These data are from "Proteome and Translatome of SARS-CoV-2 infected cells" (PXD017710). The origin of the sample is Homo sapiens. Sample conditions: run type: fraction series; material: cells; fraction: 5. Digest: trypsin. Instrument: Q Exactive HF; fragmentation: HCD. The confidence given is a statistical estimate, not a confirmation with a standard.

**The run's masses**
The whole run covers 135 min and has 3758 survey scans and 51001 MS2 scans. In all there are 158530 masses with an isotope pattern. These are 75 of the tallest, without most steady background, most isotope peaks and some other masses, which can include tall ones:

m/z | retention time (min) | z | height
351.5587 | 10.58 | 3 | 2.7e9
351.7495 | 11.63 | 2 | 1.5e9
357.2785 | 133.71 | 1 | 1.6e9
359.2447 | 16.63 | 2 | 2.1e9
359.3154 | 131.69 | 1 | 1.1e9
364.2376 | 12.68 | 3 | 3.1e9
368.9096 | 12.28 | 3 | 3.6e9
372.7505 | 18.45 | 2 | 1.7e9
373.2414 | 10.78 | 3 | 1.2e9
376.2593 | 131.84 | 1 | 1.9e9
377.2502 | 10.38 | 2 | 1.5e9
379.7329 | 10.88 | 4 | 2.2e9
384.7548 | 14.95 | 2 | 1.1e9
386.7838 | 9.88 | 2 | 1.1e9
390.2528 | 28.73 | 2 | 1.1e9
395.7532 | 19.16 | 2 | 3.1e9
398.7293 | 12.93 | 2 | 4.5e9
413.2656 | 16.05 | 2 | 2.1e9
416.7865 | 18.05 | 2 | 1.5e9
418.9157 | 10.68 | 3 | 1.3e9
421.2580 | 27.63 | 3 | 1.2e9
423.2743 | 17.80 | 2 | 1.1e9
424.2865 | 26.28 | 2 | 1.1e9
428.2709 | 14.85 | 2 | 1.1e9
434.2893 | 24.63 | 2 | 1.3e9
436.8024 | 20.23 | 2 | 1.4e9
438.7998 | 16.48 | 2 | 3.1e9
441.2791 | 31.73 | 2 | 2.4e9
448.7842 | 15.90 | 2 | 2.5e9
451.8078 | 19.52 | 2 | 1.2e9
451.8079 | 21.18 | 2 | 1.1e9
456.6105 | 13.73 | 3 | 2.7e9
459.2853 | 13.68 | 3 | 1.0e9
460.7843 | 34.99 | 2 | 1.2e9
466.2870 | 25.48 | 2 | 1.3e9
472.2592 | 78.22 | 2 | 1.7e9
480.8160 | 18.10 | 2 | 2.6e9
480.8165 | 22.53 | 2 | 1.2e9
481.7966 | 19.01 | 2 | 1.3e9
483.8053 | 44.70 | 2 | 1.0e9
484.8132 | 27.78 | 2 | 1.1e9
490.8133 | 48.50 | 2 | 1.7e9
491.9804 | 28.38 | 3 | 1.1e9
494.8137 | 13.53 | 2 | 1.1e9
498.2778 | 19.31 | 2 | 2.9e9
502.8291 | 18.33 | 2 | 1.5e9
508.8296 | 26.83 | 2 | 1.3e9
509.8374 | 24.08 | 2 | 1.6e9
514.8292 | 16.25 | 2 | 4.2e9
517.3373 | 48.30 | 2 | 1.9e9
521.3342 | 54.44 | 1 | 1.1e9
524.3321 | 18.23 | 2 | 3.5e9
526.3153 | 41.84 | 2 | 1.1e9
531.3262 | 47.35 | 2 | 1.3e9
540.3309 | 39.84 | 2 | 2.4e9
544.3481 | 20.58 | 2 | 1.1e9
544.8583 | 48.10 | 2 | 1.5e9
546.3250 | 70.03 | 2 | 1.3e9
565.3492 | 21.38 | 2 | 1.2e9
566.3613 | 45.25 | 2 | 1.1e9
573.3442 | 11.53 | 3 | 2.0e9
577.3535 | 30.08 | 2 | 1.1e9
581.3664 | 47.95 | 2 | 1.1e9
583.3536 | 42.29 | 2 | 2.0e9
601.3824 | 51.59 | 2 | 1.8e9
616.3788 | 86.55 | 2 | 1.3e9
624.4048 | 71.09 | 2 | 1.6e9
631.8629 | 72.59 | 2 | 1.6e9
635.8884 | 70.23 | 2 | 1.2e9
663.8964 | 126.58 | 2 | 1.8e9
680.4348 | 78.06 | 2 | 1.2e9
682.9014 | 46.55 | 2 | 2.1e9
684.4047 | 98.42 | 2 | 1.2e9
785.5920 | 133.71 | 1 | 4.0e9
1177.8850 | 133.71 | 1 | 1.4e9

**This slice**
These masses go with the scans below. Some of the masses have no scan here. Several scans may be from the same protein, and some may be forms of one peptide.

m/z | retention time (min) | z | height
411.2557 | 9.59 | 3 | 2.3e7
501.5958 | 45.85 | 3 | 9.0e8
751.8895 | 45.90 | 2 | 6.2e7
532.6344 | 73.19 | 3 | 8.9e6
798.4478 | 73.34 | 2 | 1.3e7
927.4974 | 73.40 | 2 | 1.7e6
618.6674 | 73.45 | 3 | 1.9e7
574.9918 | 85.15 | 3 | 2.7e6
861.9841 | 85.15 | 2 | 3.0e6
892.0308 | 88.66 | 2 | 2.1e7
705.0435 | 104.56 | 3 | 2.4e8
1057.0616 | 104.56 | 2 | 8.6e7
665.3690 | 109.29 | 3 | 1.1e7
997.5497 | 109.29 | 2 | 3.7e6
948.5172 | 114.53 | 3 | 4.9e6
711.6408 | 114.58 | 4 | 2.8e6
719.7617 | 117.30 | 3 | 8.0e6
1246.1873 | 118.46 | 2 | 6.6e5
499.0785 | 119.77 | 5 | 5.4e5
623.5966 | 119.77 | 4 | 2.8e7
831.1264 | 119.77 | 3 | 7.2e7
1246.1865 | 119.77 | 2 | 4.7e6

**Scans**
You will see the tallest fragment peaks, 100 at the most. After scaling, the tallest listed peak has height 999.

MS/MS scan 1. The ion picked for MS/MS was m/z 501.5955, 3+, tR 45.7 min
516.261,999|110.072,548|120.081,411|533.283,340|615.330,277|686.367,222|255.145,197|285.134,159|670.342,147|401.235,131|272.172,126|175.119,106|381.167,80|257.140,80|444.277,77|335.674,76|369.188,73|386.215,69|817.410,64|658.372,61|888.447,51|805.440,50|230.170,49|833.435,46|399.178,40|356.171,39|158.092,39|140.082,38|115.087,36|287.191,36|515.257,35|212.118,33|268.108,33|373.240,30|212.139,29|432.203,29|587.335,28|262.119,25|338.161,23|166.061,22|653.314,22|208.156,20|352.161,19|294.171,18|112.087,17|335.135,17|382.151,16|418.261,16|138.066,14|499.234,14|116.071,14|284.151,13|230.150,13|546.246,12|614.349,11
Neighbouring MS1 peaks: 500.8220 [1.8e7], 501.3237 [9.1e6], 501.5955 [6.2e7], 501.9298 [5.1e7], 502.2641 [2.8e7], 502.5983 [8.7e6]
Hits:
- (tmt)-GNDVAFHFNPR [0.99]
From: Galectin-3 (LGALS3, P17931)
Identified fragments:
110.072,imm H
112.087,imm R-NH3
120.081,imm F
158.092,y1-NH3
175.119,y1
230.170,cleaved tag
255.145,y2-NH3
257.140,internal FH-CO
262.119,internal FN
272.172,y2
285.134,internal FH
287.191,b1
335.674,y5 2+
356.171,internal AFH
369.188,y3-NH3
373.240,a2
386.215,y3
399.178,internal HFN
401.235,b2
432.203,internal FHF
499.234,b3-NH3
516.261,b3
533.283,y4
546.246,internal FHFN
587.335,a4
615.330,b4
653.314,y5-NH3
658.372,a5
670.342,y5
686.367,b5
805.440,a6
817.410,y6
833.435,b6
888.447,y7

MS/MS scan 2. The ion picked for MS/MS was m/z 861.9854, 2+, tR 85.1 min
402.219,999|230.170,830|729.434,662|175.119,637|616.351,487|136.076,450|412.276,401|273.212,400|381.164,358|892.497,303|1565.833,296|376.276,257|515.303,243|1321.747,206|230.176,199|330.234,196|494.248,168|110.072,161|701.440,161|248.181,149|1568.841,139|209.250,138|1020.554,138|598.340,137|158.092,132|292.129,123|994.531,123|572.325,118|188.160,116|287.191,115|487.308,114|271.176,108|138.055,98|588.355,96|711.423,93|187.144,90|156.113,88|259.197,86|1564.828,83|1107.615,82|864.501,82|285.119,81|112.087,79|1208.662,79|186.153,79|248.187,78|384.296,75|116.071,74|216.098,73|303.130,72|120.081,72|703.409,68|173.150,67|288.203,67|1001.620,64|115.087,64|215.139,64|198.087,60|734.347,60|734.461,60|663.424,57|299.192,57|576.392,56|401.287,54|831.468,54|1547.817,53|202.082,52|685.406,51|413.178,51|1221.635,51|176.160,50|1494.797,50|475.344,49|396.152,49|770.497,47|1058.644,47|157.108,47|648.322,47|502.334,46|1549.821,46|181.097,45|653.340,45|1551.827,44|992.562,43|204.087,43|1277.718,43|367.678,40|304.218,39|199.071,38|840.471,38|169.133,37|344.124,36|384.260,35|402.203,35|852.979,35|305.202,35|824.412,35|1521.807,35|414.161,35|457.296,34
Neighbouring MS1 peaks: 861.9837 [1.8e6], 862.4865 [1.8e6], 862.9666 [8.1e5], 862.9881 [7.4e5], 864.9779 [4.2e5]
Hits:
- (tmt)-GDLTLYQSNTILR [0.99]
From: Glutathione S-transferase P (GSTP1, P09211)
Identified fragments:
112.087,imm R-NH3
136.076,imm Y
157.108,y1-H2O
158.092,y1-NH3
175.119,y1
187.144,internal LT-CO
198.087,internal QS-H2O
202.082,internal SN
215.139,internal LT
216.098,internal QS
230.170,cleaved tag
259.197,a1
271.176,y2-NH3
285.119,internal SNT-H2O
287.191,b1
288.203,y2
292.129,internal YQ
303.130,internal SNT
384.260,y3-NH3
401.287,y3
402.219,b2
487.308,a3
502.334,y4
515.303,b3
588.355,a4
598.340,b4-H2O
616.351,b4
701.440,a5
703.409,y6
711.423,b5-H2O
729.434,b5
831.468,y7
852.979,prec-H2O 2+
864.501,a6
892.497,b6
992.562,a7
994.531,y8
1020.554,b7
1107.615,y9
1208.662,y10
1221.635,b9
1321.747,y11

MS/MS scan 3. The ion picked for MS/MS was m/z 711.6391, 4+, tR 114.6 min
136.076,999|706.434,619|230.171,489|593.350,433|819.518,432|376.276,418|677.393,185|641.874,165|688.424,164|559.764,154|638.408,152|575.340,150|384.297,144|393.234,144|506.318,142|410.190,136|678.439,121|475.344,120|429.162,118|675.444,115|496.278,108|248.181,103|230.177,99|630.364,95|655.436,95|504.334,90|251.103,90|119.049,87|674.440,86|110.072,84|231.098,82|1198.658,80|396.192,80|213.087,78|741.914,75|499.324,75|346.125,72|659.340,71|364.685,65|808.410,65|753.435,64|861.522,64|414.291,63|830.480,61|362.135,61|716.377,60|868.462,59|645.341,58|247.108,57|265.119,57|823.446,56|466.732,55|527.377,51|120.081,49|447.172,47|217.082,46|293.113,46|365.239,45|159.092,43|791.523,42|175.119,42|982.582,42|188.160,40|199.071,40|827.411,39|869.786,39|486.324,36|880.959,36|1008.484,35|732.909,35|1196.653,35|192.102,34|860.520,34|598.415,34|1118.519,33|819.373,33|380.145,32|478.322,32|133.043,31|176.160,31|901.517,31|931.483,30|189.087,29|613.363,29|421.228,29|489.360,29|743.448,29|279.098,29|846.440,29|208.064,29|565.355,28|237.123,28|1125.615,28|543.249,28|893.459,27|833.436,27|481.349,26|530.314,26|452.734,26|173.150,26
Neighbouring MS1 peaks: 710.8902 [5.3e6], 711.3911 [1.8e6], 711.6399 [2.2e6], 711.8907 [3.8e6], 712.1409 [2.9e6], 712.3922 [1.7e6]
Hits:
- (tmt)-YISLIYTN(deam)YEAGK(tmt)DDYVK(tmt) [0.99]
From: Glutathione S-transferase P (GSTP1, P09211)
Identified fragments:
136.076,imm Y
189.087,internal TN(deam)-CO
199.071,internal TN(deam)-H2O
217.082,internal TN(deam)
230.171,cleaved tag
237.123,internal YT-CO
247.108,internal YT-H2O
251.103,internal N(deam)Y-CO
265.119,internal YT
279.098,internal N(deam)Y
293.113,internal YE
362.135,internal YTN(deam)-H2O
365.239,a1
376.276,y1
380.145,internal YTN(deam)
393.234,b1
475.344,y2
478.322,a2
486.324,internal AGK(tmt)
506.318,b2
530.314,internal GK(tmt)D
565.355,a3
575.340,b3-H2O
593.350,b3
613.363,y6 2+
638.408,y3
641.874,y7 2+
645.341,internal GK(tmt)DD
677.393,y8 2+
678.439,a4
688.424,b4-H2O
706.434,b4
732.909,y9-H2O 2+
741.914,y9 2+
753.435,y4
791.523,a5
819.518,b5
823.446,y10 2+
868.462,y5
880.959,y11 2+
931.483,y12 2+
982.582,b6
1198.658,b8

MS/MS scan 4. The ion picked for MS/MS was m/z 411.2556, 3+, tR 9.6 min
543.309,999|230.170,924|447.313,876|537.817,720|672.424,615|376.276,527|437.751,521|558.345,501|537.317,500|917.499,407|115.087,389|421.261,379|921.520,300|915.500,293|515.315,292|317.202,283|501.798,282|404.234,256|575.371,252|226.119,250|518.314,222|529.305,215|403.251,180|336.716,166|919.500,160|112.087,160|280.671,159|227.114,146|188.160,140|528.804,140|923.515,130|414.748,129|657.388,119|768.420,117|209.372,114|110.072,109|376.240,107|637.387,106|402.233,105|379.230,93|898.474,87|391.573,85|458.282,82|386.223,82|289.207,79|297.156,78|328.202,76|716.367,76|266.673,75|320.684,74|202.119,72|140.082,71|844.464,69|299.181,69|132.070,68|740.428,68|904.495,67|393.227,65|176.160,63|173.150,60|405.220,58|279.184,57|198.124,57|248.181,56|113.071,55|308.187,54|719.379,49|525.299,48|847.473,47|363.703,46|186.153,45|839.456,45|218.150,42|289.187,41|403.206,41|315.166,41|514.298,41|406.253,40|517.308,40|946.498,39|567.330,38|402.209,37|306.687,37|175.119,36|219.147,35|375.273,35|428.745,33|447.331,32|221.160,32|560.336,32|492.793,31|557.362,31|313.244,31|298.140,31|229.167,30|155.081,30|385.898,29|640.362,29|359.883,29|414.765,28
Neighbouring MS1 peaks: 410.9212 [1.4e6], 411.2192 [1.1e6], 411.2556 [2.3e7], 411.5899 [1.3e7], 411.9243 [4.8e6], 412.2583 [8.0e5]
Hits:
- (tmt)-SSRPQAK(tmt) [0.99]
From: Coiled-coil domain-containing protein 9 (CCDC9, Q9Y3X0)
Identified fragments:
112.087,imm R-NH3
230.170,cleaved tag
280.671,b3 2+
289.207,a1
297.156,internal PQA
317.202,b1
320.684,b4-NH3 2+
328.202,y4-NH3 2+
336.716,y4 2+
376.240,a2
376.276,y1
386.223,b2-H2O
393.227,b5 2+
404.234,b2
406.253,y5-NH3 2+
414.765,y5 2+
428.745,b6 2+
447.313,y2
458.282,y6 2+
543.309,b3-NH3
557.362,y3-H2O
558.345,y3-NH3
560.336,b3
575.371,y3
640.362,b4-NH3
657.388,b4
672.424,y4
768.420,b5-NH3
839.456,b6-NH3

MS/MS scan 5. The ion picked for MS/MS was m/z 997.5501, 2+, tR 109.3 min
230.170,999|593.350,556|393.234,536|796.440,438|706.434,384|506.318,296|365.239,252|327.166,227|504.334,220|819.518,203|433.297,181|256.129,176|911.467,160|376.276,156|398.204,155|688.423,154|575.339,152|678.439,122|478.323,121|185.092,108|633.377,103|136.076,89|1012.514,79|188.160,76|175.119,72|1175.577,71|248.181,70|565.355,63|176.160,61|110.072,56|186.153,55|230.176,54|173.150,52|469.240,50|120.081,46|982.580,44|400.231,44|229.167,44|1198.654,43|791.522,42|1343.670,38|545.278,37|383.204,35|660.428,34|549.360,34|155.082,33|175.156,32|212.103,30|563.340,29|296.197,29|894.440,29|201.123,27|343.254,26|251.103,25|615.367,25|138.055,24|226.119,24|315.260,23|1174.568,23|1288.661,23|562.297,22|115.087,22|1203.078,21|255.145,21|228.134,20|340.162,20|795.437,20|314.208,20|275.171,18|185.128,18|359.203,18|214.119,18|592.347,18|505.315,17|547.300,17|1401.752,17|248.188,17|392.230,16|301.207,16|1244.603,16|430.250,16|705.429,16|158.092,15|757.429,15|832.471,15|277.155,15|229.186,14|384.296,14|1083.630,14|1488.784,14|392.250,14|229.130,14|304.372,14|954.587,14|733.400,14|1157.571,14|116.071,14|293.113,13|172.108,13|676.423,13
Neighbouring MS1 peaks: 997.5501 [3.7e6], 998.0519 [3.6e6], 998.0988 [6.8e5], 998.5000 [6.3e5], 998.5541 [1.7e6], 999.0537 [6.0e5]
Against scan 3, this peptide measures about 849.44 Da lighter. The peaks in common include that scan's b1, b2, b3, b4, b5, b6, b8 and y1.
Hits:
- (tmt)-YISLIYTN(deam)YEAGK(tmt) [0.99]
From: Glutathione S-transferase P (GSTP1, P09211)
Identified fragments:
136.076,imm Y
201.123,internal IS
230.170,cleaved tag
277.155,internal IY
293.113,internal YE
296.197,internal ISL-H2O
314.208,internal ISL
365.239,a1
376.276,y1
393.234,b1
433.297,y2
478.323,a2
504.334,y3
506.318,b2
565.355,a3
575.339,b3-H2O
593.350,b3
615.367,y4-H2O
633.377,y4
678.439,a4
688.423,b4-H2O
706.434,b4
791.522,a5
796.440,y5
819.518,b5
894.440,y6-NH3
911.467,y6
954.587,a6
982.580,b6
1012.514,y7
1083.630,b7
1157.571,y8-H2O
1175.577,y8
1198.654,b8
1288.661,y9
1401.752,y10
1488.784,y11

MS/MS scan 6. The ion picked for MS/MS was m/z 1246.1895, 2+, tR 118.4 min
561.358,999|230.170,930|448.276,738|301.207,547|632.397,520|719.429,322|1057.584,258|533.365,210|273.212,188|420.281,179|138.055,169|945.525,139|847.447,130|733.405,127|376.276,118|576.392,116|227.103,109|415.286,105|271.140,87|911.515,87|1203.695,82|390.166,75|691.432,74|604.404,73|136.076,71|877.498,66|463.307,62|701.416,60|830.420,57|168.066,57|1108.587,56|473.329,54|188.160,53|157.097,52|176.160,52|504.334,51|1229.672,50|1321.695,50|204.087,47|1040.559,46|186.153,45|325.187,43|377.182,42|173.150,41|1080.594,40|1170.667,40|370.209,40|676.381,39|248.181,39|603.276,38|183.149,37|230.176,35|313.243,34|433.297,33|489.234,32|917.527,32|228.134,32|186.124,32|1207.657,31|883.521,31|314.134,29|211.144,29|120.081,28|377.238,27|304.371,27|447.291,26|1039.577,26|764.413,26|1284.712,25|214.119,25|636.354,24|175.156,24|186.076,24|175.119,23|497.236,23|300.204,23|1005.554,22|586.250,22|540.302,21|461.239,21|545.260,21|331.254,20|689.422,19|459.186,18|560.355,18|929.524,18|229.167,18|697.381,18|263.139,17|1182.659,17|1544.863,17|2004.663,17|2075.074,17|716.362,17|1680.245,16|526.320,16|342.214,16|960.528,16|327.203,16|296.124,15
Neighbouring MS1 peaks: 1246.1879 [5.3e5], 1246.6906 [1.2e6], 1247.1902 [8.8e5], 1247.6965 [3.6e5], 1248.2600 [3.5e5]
Hits:
- (tmt)-AFLASPEYVNLPINGN(deam)GK(tmt)Q [0.60]
- (tmt)-AFLASPEYVNLPINGNGK(tmt)Q(deam) [0.25]
Too few site-determining ions to place the modification firmly.
From: Glutathione S-transferase P (GSTP1, P09211)
Identified fragments (top candidate):
120.081,imm F
136.076,imm Y
183.149,internal LP-CO
186.124,internal VN-CO
211.144,internal LP
214.119,internal VN
227.103,internal PE
228.134,internal NL
230.170,cleaved tag
263.139,internal YV
273.212,a1
296.124,internal SPE-H2O
301.207,b1
314.134,internal SPE
325.187,internal NLP
327.203,internal VNL
377.182,internal YVN
390.166,internal PEY
415.286,internal GK(tmt)
420.281,a2
448.276,b2
489.234,internal PEYV
497.236,internal PINGN(deam)
504.334,y2
533.365,a3
561.358,b3
603.276,internal PEYVN
604.404,a4
632.397,b4
676.381,y4
691.432,a5
701.416,b5-H2O
716.362,internal PEYVNL
719.429,b5
733.405,y5
830.420,y6-NH3
847.447,y6
917.527,a7
945.525,b7
960.528,y7
1040.559,y8-NH3
1057.584,y8
1080.594,a8
1108.587,b8
1170.667,y9
1207.657,b9
1284.712,y10
1321.695,b10

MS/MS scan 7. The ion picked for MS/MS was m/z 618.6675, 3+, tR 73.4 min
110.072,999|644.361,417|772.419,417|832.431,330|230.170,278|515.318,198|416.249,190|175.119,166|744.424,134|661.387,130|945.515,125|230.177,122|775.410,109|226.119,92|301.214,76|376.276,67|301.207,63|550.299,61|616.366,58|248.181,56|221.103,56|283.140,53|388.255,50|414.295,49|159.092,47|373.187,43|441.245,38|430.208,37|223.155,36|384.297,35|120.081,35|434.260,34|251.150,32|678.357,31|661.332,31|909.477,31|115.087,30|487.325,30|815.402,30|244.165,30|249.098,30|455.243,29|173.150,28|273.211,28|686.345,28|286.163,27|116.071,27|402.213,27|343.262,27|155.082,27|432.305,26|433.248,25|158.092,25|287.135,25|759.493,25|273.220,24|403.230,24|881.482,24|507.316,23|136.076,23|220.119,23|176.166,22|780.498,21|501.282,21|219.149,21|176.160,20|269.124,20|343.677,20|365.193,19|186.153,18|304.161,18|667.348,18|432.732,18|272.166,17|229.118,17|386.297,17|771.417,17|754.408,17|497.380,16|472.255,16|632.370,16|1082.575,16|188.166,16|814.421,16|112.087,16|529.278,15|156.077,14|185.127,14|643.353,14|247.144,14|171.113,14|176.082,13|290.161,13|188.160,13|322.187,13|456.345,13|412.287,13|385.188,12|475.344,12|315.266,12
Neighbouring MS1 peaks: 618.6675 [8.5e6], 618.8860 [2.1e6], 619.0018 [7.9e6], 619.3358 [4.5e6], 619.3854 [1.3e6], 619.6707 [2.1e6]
Hits:
- (tmt)-WVEQHLGPQFVER [0.99]
From: 5'(3')-deoxyribonucleotidase, cytosolic type (NT5C, Q8TCD5)
Identified fragments:
110.072,imm H
112.087,imm R-NH3
120.081,imm F
155.082,internal GP
158.092,y1-NH3
159.092,imm W
171.113,internal LG
175.119,y1
219.149,internal FV-CO
223.155,internal HL-CO
226.119,internal PQ
229.118,internal VE
230.170,cleaved tag
247.144,internal FV
251.150,internal HL
283.140,internal GPQ
287.135,y2-NH3
304.161,y2
373.187,internal PQF
388.255,a1
403.230,y3
416.249,b1
430.208,internal GPQF
455.243,b5 2+
472.255,internal PQFV
487.325,a2
515.318,b2
550.299,y4
616.366,a3
644.361,b3
661.332,y5-NH3
678.357,y5
744.424,a4
754.408,b4-H2O
772.419,b4
775.410,y6
814.421,y7-H2O
815.402,y7-NH3
832.431,y7
881.482,a5
909.477,b5
945.515,y8
1082.575,y9

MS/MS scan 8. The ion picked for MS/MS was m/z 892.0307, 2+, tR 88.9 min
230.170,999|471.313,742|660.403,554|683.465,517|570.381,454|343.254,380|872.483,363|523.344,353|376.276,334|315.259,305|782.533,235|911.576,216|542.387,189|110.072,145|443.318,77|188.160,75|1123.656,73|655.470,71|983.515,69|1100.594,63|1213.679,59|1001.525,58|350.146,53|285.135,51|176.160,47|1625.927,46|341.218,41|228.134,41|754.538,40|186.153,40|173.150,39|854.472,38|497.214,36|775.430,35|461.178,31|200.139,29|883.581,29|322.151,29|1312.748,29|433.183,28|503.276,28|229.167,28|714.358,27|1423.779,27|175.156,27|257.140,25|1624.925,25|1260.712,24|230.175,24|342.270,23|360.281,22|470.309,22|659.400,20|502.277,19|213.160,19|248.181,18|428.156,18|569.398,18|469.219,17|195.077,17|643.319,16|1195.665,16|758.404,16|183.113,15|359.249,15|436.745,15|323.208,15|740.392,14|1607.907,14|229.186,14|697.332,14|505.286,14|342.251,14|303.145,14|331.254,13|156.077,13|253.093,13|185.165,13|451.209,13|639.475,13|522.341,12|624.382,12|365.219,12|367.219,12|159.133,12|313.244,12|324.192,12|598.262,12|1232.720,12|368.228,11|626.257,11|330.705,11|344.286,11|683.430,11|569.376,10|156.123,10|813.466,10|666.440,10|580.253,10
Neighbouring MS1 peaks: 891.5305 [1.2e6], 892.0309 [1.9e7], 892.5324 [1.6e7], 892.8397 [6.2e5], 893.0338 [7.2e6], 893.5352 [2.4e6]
Hits:
- (tmt)-IQVLVEPDHFK(tmt) [0.99]
From: Galectin-3 (LGALS3, P17931)
Identified fragments:
110.072,imm H
185.165,internal VL-CO
200.139,internal QV-CO
213.160,internal VL
228.134,internal QV
230.170,cleaved tag
253.093,internal DH
257.140,internal HF-CO
285.135,internal HF
315.259,a1
341.218,internal QVL
343.254,b1
350.146,internal PDH
359.249,y1-NH3
376.276,y1
436.745,y5 2+
443.318,a2
471.313,b2
497.214,internal PDHF
523.344,y2
542.387,a3
570.381,b3
655.470,a4
660.403,y3
666.440,b4-NH3
683.465,b4
754.538,a5
758.404,y4-NH3
775.430,y4
782.533,b5
854.472,y5-H2O
872.483,y5
883.581,a6
911.576,b6
983.515,y6-H2O
1001.525,y6
1100.594,y7
1123.656,b8
1195.665,y8-H2O
1213.679,y8
1232.720,a9
1260.712,b9
1312.748,y9
1423.779,y10-NH3

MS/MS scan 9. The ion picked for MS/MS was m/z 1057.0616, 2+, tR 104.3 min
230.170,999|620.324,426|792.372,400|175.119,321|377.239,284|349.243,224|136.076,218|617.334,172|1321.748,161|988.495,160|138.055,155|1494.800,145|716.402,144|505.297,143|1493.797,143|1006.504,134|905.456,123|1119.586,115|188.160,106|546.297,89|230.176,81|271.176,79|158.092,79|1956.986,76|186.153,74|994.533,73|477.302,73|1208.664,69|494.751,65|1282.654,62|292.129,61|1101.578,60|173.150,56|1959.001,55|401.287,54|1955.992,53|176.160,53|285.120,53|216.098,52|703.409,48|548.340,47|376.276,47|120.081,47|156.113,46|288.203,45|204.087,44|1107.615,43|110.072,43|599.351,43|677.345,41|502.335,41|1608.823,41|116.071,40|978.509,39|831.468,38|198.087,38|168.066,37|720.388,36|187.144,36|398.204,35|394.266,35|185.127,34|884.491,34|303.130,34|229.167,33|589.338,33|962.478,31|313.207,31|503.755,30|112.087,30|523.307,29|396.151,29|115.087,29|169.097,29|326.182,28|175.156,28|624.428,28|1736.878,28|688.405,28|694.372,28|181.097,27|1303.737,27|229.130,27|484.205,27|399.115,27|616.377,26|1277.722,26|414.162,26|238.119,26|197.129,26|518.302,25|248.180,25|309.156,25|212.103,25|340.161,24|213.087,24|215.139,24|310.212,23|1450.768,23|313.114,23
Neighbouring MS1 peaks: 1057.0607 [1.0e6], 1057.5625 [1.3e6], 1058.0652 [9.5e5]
Compared with scan 2, the neutral mass is about 390.15 Da heavier. The peaks in common include scan 2's y3, y4, y6, y7, y8, y9, y10 and y11. Shifted by that mass: scan 2's b1 to 677.345 (b4 here), b2 to 792.372 (b5 here), b3 to 905.456 (b6 here), b4 to 1006.504 (b7 here), b5 to 1119.586 (b8 here).
Hits:
- (tmt)-FQDGDLTLYQSNTILR [0.99]
From: Glutathione S-transferase P (GSTP1, P09211)
Identified fragments:
112.087,imm R-NH3
120.081,imm F
136.076,imm Y
158.092,y1-NH3
175.119,y1
187.144,internal LT-CO
197.129,internal LT-H2O
198.087,internal QS-H2O
215.139,internal LT
216.098,internal QS
230.170,cleaved tag
271.176,y2-NH3
285.120,internal SNT-H2O
288.203,y2
292.129,internal YQ
303.130,internal SNT
349.243,a1
377.239,b1
401.287,y3
477.302,a2
502.335,y4
505.297,b2
599.351,y5-NH3
616.377,y5
620.324,b3
677.345,b4
703.409,y6
792.372,b5
831.468,y7
905.456,b6
978.509,a7
988.495,b7-H2O
994.533,y8
1006.504,b7
1101.578,b8-H2O
1107.615,y9
1119.586,b8
1208.664,y10
1282.654,b9
1303.737,y11-H2O
1321.748,y11
1493.797,y13
1494.800,y13 M+1
1608.823,y14
1736.878,y15

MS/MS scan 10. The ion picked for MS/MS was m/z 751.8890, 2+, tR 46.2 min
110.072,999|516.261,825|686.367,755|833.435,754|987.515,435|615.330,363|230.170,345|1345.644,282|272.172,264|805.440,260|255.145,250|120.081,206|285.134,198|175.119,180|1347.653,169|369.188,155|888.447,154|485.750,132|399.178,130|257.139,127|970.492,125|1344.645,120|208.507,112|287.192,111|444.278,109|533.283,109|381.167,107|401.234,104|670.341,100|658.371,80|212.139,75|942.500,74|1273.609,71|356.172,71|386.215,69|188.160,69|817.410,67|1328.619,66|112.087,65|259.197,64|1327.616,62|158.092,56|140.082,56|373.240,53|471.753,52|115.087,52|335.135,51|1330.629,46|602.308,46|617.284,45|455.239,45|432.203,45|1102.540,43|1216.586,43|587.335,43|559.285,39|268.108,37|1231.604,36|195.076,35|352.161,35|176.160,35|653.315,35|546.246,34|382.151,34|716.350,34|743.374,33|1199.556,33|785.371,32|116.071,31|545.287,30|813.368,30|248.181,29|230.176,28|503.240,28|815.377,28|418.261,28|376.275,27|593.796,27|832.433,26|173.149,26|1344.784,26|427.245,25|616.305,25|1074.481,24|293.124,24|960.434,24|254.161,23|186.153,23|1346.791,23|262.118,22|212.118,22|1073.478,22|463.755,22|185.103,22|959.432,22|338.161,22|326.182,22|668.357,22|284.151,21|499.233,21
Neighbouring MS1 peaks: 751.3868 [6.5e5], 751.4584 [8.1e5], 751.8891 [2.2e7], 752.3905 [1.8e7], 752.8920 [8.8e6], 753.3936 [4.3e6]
The same neutral mass as scan 1, at another charge and at about the same time. Recurring here: that scan's b6, y1, y2, y3, y4, y5, y6 and y7.
Hits:
- (tmt)-GNDVAFHFNPR [0.99]
From: Galectin-3 (LGALS3, P17931)
Identified fragments:
110.072,imm H
112.087,imm R-NH3
120.081,imm F
158.092,y1-NH3
175.119,y1
230.170,cleaved tag
254.161,y2-H2O
255.145,y2-NH3
257.139,internal FH-CO
259.197,a1
262.118,internal FN
272.172,y2
285.134,internal FH
287.192,b1
356.172,internal AFH
369.188,y3-NH3
373.240,a2
386.215,y3
399.178,internal HFN
401.234,b2
432.203,internal FHF
455.239,internal VAFH
485.750,b7 2+
499.233,b3-NH3
503.240,internal AFHF
516.261,b3
533.283,y4
546.246,internal FHFN
559.285,b8 2+
587.335,a4
615.330,b4
616.305,b9 2+
653.315,y5-NH3
658.371,a5
668.357,b5-H2O
670.341,y5
686.367,b5
743.374,prec-NH3 2+
805.440,a6
817.410,y6
833.435,b6
888.447,y7
942.500,a7
970.492,b7
987.515,y8
1102.540,y9
1199.556,y10-NH3
1216.586,y10
1231.604,b9

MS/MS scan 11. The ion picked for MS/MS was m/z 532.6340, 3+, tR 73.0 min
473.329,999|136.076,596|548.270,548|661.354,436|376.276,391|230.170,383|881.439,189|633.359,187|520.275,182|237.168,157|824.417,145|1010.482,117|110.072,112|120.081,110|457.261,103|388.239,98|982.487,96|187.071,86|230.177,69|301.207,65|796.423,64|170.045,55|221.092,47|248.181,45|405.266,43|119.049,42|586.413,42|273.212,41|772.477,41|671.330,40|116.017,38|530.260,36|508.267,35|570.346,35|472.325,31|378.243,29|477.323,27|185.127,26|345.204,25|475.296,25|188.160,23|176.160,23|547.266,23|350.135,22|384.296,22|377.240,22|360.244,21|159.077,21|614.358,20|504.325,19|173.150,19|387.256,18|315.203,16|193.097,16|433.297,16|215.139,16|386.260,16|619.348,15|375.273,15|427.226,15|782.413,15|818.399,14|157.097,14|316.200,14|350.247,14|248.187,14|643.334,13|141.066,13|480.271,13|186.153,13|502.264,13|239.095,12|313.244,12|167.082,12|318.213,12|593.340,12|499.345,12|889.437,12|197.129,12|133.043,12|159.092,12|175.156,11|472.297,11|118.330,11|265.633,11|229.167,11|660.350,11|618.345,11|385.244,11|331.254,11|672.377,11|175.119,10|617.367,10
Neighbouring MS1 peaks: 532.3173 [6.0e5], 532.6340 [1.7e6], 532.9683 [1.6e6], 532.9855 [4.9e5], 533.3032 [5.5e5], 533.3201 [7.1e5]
Hits:
- (tmt)-ASC(cam)LYGQ(deam)LPK(tmt) [0.99]
From: Glutathione S-transferase P (GSTP1, P09211)
Identified fragments:
133.043,imm C(cam)
136.076,imm Y
159.077,internal GQ(deam)-CO
187.071,internal GQ(deam)
193.097,internal YG-CO
221.092,internal YG
230.170,cleaved tag
237.168,y2 2+
273.212,a1
301.207,b1
350.135,internal YGQ(deam)
360.244,a2
376.276,y1
388.239,b2
473.329,y2
520.275,a3
530.260,b3-H2O
548.270,b3
586.413,y3
633.359,a4
661.354,b4
772.477,y5
796.423,a5
824.417,b5
881.439,b6
982.487,a7
1010.482,b7

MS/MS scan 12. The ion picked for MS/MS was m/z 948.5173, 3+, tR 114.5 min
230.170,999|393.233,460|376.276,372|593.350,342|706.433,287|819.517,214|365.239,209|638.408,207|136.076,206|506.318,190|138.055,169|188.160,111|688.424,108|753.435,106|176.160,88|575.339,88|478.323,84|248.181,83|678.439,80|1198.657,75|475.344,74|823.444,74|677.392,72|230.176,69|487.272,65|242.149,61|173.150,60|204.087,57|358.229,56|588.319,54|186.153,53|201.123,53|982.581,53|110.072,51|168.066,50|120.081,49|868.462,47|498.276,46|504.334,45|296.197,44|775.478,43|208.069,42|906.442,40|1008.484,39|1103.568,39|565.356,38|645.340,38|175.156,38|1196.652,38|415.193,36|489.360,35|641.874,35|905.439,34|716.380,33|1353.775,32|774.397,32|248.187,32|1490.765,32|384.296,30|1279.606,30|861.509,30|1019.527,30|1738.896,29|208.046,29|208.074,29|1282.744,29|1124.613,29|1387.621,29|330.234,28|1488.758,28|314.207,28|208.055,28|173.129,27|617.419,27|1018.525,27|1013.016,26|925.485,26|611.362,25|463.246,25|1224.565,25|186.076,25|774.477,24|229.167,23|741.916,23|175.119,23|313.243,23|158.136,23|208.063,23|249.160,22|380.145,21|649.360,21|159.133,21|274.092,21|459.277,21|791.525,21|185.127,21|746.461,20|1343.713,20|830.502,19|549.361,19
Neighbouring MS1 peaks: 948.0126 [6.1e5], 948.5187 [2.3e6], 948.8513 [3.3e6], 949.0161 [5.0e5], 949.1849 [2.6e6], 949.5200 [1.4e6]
Same neutral mass as scan 3, in a different charge state and at about the same time. Shared peaks include that scan's y2, y3, y4, y5, y7 2+, y8 2+, y9 2+ and y10 2+.
Hits:
- (tmt)-YISLIYTN(deam)YEAGK(tmt)DDYVK(tmt) [0.98]
From: Glutathione S-transferase P (GSTP1, P09211)
Identified fragments:
136.076,imm Y
173.129,internal IS-CO
201.123,internal IS
230.170,cleaved tag
296.197,internal ISL-H2O
314.207,internal ISL
365.239,a1
376.276,y1
380.145,internal YTN(deam)
393.233,b1
475.344,y2
478.323,a2
506.318,b2
565.356,a3
575.339,b3-H2O
588.319,internal K(tmt)DD
593.350,b3
638.408,y3
641.874,y7 2+
645.340,internal GK(tmt)DD
677.392,y8 2+
678.439,a4
688.424,b4-H2O
706.433,b4
741.916,y9 2+
753.435,y4
791.525,a5
819.517,b5
823.444,y10 2+
868.462,y5
982.581,b6
1013.016,y13 2+
1103.568,b15 2+
1198.657,b8
1282.744,y7
1343.713,b9-H2O
1353.775,y8
1490.765,b10

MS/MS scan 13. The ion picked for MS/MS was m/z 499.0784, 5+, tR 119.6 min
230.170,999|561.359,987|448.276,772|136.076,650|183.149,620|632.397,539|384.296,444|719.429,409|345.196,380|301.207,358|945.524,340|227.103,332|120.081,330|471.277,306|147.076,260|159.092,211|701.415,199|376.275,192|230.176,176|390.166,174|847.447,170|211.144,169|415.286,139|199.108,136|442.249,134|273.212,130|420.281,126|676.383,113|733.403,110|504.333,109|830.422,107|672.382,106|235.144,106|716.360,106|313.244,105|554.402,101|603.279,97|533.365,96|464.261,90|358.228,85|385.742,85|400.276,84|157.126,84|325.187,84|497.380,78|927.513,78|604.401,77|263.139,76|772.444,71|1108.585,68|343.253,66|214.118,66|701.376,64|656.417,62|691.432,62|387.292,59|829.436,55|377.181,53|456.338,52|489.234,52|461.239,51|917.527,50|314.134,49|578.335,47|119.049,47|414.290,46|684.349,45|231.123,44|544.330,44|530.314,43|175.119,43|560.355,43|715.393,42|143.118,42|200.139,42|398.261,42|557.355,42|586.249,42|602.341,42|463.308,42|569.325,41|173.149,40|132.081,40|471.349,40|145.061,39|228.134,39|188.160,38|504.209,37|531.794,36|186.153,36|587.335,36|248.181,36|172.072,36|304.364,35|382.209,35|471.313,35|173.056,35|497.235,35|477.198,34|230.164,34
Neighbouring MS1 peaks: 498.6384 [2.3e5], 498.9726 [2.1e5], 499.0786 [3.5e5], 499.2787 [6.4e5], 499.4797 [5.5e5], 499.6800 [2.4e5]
Hits:
- (tmt)-AFLASPEYVNLPINGN(deam)GK(tmt)Q [0.98]
From: Glutathione S-transferase P (GSTP1, P09211)
Identified fragments:
120.081,imm F
136.076,imm Y
145.061,internal GN(deam)-CO
147.076,y1
172.072,internal NG
173.056,internal GN(deam)
183.149,internal LP-CO
199.108,internal PE-CO
200.139,internal NL-CO
211.144,internal LP
214.118,internal VN
227.103,internal PE
228.134,internal NL
230.170,cleaved tag
235.144,internal YV-CO
263.139,internal YV
273.212,a1
301.207,b1
314.134,internal SPE
325.187,internal NLP
377.181,internal YVN
382.209,internal PING
387.292,internal GK(tmt)-CO
390.166,internal PEY
415.286,internal GK(tmt)
420.281,a2
448.276,b2
477.198,internal SPEY
489.234,internal PEYV
497.235,internal PINGN(deam)
504.333,y2
530.314,internal N(deam)GK(tmt)
533.365,a3
544.330,y3-NH3
561.359,b3
587.335,internal GN(deam)GK(tmt)
603.279,internal PEYVN
604.401,a4
632.397,b4
676.383,y4
691.432,a5
701.415,b5-H2O
716.360,internal PEYVNL
719.429,b5
733.403,y5
829.436,y13-H2O 2+
830.422,y6-NH3
847.447,y6
917.527,a7
927.513,b7-H2O
945.524,b7
1108.585,b8

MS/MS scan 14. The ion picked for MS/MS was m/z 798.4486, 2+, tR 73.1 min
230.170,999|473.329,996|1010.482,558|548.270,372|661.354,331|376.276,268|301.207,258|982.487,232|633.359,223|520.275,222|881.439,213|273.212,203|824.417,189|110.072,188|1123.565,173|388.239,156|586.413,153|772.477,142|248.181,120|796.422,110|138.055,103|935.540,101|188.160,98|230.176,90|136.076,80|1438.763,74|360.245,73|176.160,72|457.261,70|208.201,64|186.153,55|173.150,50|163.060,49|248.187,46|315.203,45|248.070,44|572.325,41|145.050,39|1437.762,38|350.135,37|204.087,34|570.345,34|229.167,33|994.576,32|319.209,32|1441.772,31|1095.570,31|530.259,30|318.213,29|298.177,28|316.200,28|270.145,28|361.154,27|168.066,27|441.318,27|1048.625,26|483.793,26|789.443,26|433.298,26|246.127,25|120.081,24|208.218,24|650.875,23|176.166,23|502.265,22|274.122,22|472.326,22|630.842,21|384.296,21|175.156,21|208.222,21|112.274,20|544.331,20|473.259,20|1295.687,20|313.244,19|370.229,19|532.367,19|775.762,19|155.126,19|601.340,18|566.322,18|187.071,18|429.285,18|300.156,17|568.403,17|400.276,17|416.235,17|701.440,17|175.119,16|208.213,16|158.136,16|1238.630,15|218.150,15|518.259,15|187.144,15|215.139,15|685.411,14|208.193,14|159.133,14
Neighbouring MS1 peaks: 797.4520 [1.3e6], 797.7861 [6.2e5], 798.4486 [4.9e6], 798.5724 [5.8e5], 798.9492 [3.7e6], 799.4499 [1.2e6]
The same neutral mass as scan 11, at another charge and at about the same time. The peaks in common include scan 11's b4, b5, b6, b7, y1, y2, y3 and y5.
Hits:
- (tmt)-ASC(cam)LYGQ(deam)LPK(tmt) [0.99]
From: Glutathione S-transferase P (GSTP1, P09211)
Identified fragments:
136.076,imm Y
187.071,internal GQ(deam)
230.170,cleaved tag
246.127,internal C(cam)L-CO
248.070,internal SC(cam)
273.212,a1
274.122,internal C(cam)L
300.156,internal GQ(deam)L
301.207,b1
350.135,internal YGQ(deam)
360.245,a2
361.154,internal SC(cam)L
370.229,b2-H2O
376.276,y1
388.239,b2
473.329,y2
520.275,a3
530.259,b3-H2O
548.270,b3
568.403,y3-H2O
586.413,y3
633.359,a4
661.354,b4
772.477,y5
789.443,prec-H2O 2+
796.422,a5
824.417,b5
881.439,b6
935.540,y6
982.487,a7
1010.482,b7
1048.625,y7
1095.570,a8
1123.565,b8
1295.687,y9

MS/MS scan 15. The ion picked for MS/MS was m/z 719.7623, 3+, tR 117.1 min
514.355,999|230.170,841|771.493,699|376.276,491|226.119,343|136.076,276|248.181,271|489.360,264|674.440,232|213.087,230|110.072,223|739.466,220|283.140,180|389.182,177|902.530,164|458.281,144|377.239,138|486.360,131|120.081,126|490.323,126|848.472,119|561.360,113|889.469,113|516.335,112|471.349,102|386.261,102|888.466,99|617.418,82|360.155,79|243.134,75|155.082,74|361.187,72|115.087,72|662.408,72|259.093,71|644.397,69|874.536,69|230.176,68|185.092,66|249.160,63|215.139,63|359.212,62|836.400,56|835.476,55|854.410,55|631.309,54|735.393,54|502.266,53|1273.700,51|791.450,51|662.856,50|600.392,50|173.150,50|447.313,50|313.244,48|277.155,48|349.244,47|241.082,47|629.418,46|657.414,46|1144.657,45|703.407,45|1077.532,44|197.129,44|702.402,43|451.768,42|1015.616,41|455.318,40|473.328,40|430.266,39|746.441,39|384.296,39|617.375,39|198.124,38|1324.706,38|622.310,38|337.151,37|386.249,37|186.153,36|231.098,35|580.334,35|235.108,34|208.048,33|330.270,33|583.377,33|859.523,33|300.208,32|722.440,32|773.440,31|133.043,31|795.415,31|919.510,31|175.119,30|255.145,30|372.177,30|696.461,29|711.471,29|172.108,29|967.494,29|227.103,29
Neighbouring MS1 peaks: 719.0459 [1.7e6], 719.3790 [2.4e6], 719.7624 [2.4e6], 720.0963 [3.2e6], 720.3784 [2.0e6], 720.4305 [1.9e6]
Hits: none found

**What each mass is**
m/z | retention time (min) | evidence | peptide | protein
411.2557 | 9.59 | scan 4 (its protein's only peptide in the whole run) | (tmt)-SSRPQAK(tmt) | CCDC9 (rests on one peptide)
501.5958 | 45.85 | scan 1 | (tmt)-GNDVAFHFNPR | LGALS3
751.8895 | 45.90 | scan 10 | (tmt)-GNDVAFHFNPR | LGALS3
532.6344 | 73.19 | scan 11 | (tmt)-ASC(cam)LYGQ(deam)LPK(tmt) | GSTP1
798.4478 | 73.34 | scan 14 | (tmt)-ASC(cam)LYGQ(deam)LPK(tmt) | GSTP1
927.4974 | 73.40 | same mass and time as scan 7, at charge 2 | (tmt)-WVEQHLGPQFVER | NT5C
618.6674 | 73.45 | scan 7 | (tmt)-WVEQHLGPQFVER | NT5C
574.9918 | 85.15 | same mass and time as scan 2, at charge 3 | (tmt)-GDLTLYQSNTILR | GSTP1
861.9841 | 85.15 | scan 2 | (tmt)-GDLTLYQSNTILR | GSTP1
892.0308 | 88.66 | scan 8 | (tmt)-IQVLVEPDHFK(tmt) | LGALS3
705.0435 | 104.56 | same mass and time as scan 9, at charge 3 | (tmt)-FQDGDLTLYQSNTILR | GSTP1
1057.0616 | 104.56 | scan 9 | (tmt)-FQDGDLTLYQSNTILR | GSTP1
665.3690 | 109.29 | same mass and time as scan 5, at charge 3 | (tmt)-YISLIYTN(deam)YEAGK(tmt) | GSTP1
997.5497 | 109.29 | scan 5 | (tmt)-YISLIYTN(deam)YEAGK(tmt) | GSTP1
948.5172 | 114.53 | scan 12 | (tmt)-YISLIYTN(deam)YEAGK(tmt)DDYVK(tmt) | GSTP1
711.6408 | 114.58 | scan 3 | (tmt)-YISLIYTN(deam)YEAGK(tmt)DDYVK(tmt) | GSTP1
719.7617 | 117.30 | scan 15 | unknown | -
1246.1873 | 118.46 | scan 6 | (tmt)-AFLASPEYVNLPINGN(deam)GK(tmt)Q (site uncertain) | GSTP1
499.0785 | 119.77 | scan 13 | (tmt)-AFLASPEYVNLPINGN(deam)GK(tmt)Q | GSTP1
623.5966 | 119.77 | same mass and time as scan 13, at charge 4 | (tmt)-AFLASPEYVNLPINGN(deam)GK(tmt)Q | GSTP1
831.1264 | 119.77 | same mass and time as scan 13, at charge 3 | (tmt)-AFLASPEYVNLPINGN(deam)GK(tmt)Q | GSTP1
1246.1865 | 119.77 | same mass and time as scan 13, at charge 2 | (tmt)-AFLASPEYVNLPINGN(deam)GK(tmt)Q | GSTP1

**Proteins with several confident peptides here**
- Scans 1, 8 and 10: 2 peptides of Galectin-3 (LGALS3, P17931). These scans cover residues 152-162 and 200-210 of its 250 residues.
- Scans 2, 3, 5, 6, 9, 11, 12, 13 and 14: 6 peptides of Glutathione S-transferase P (GSTP1, P09211). These scans cover residues 46-71, 104-121 and 192-210 of its 210 residues.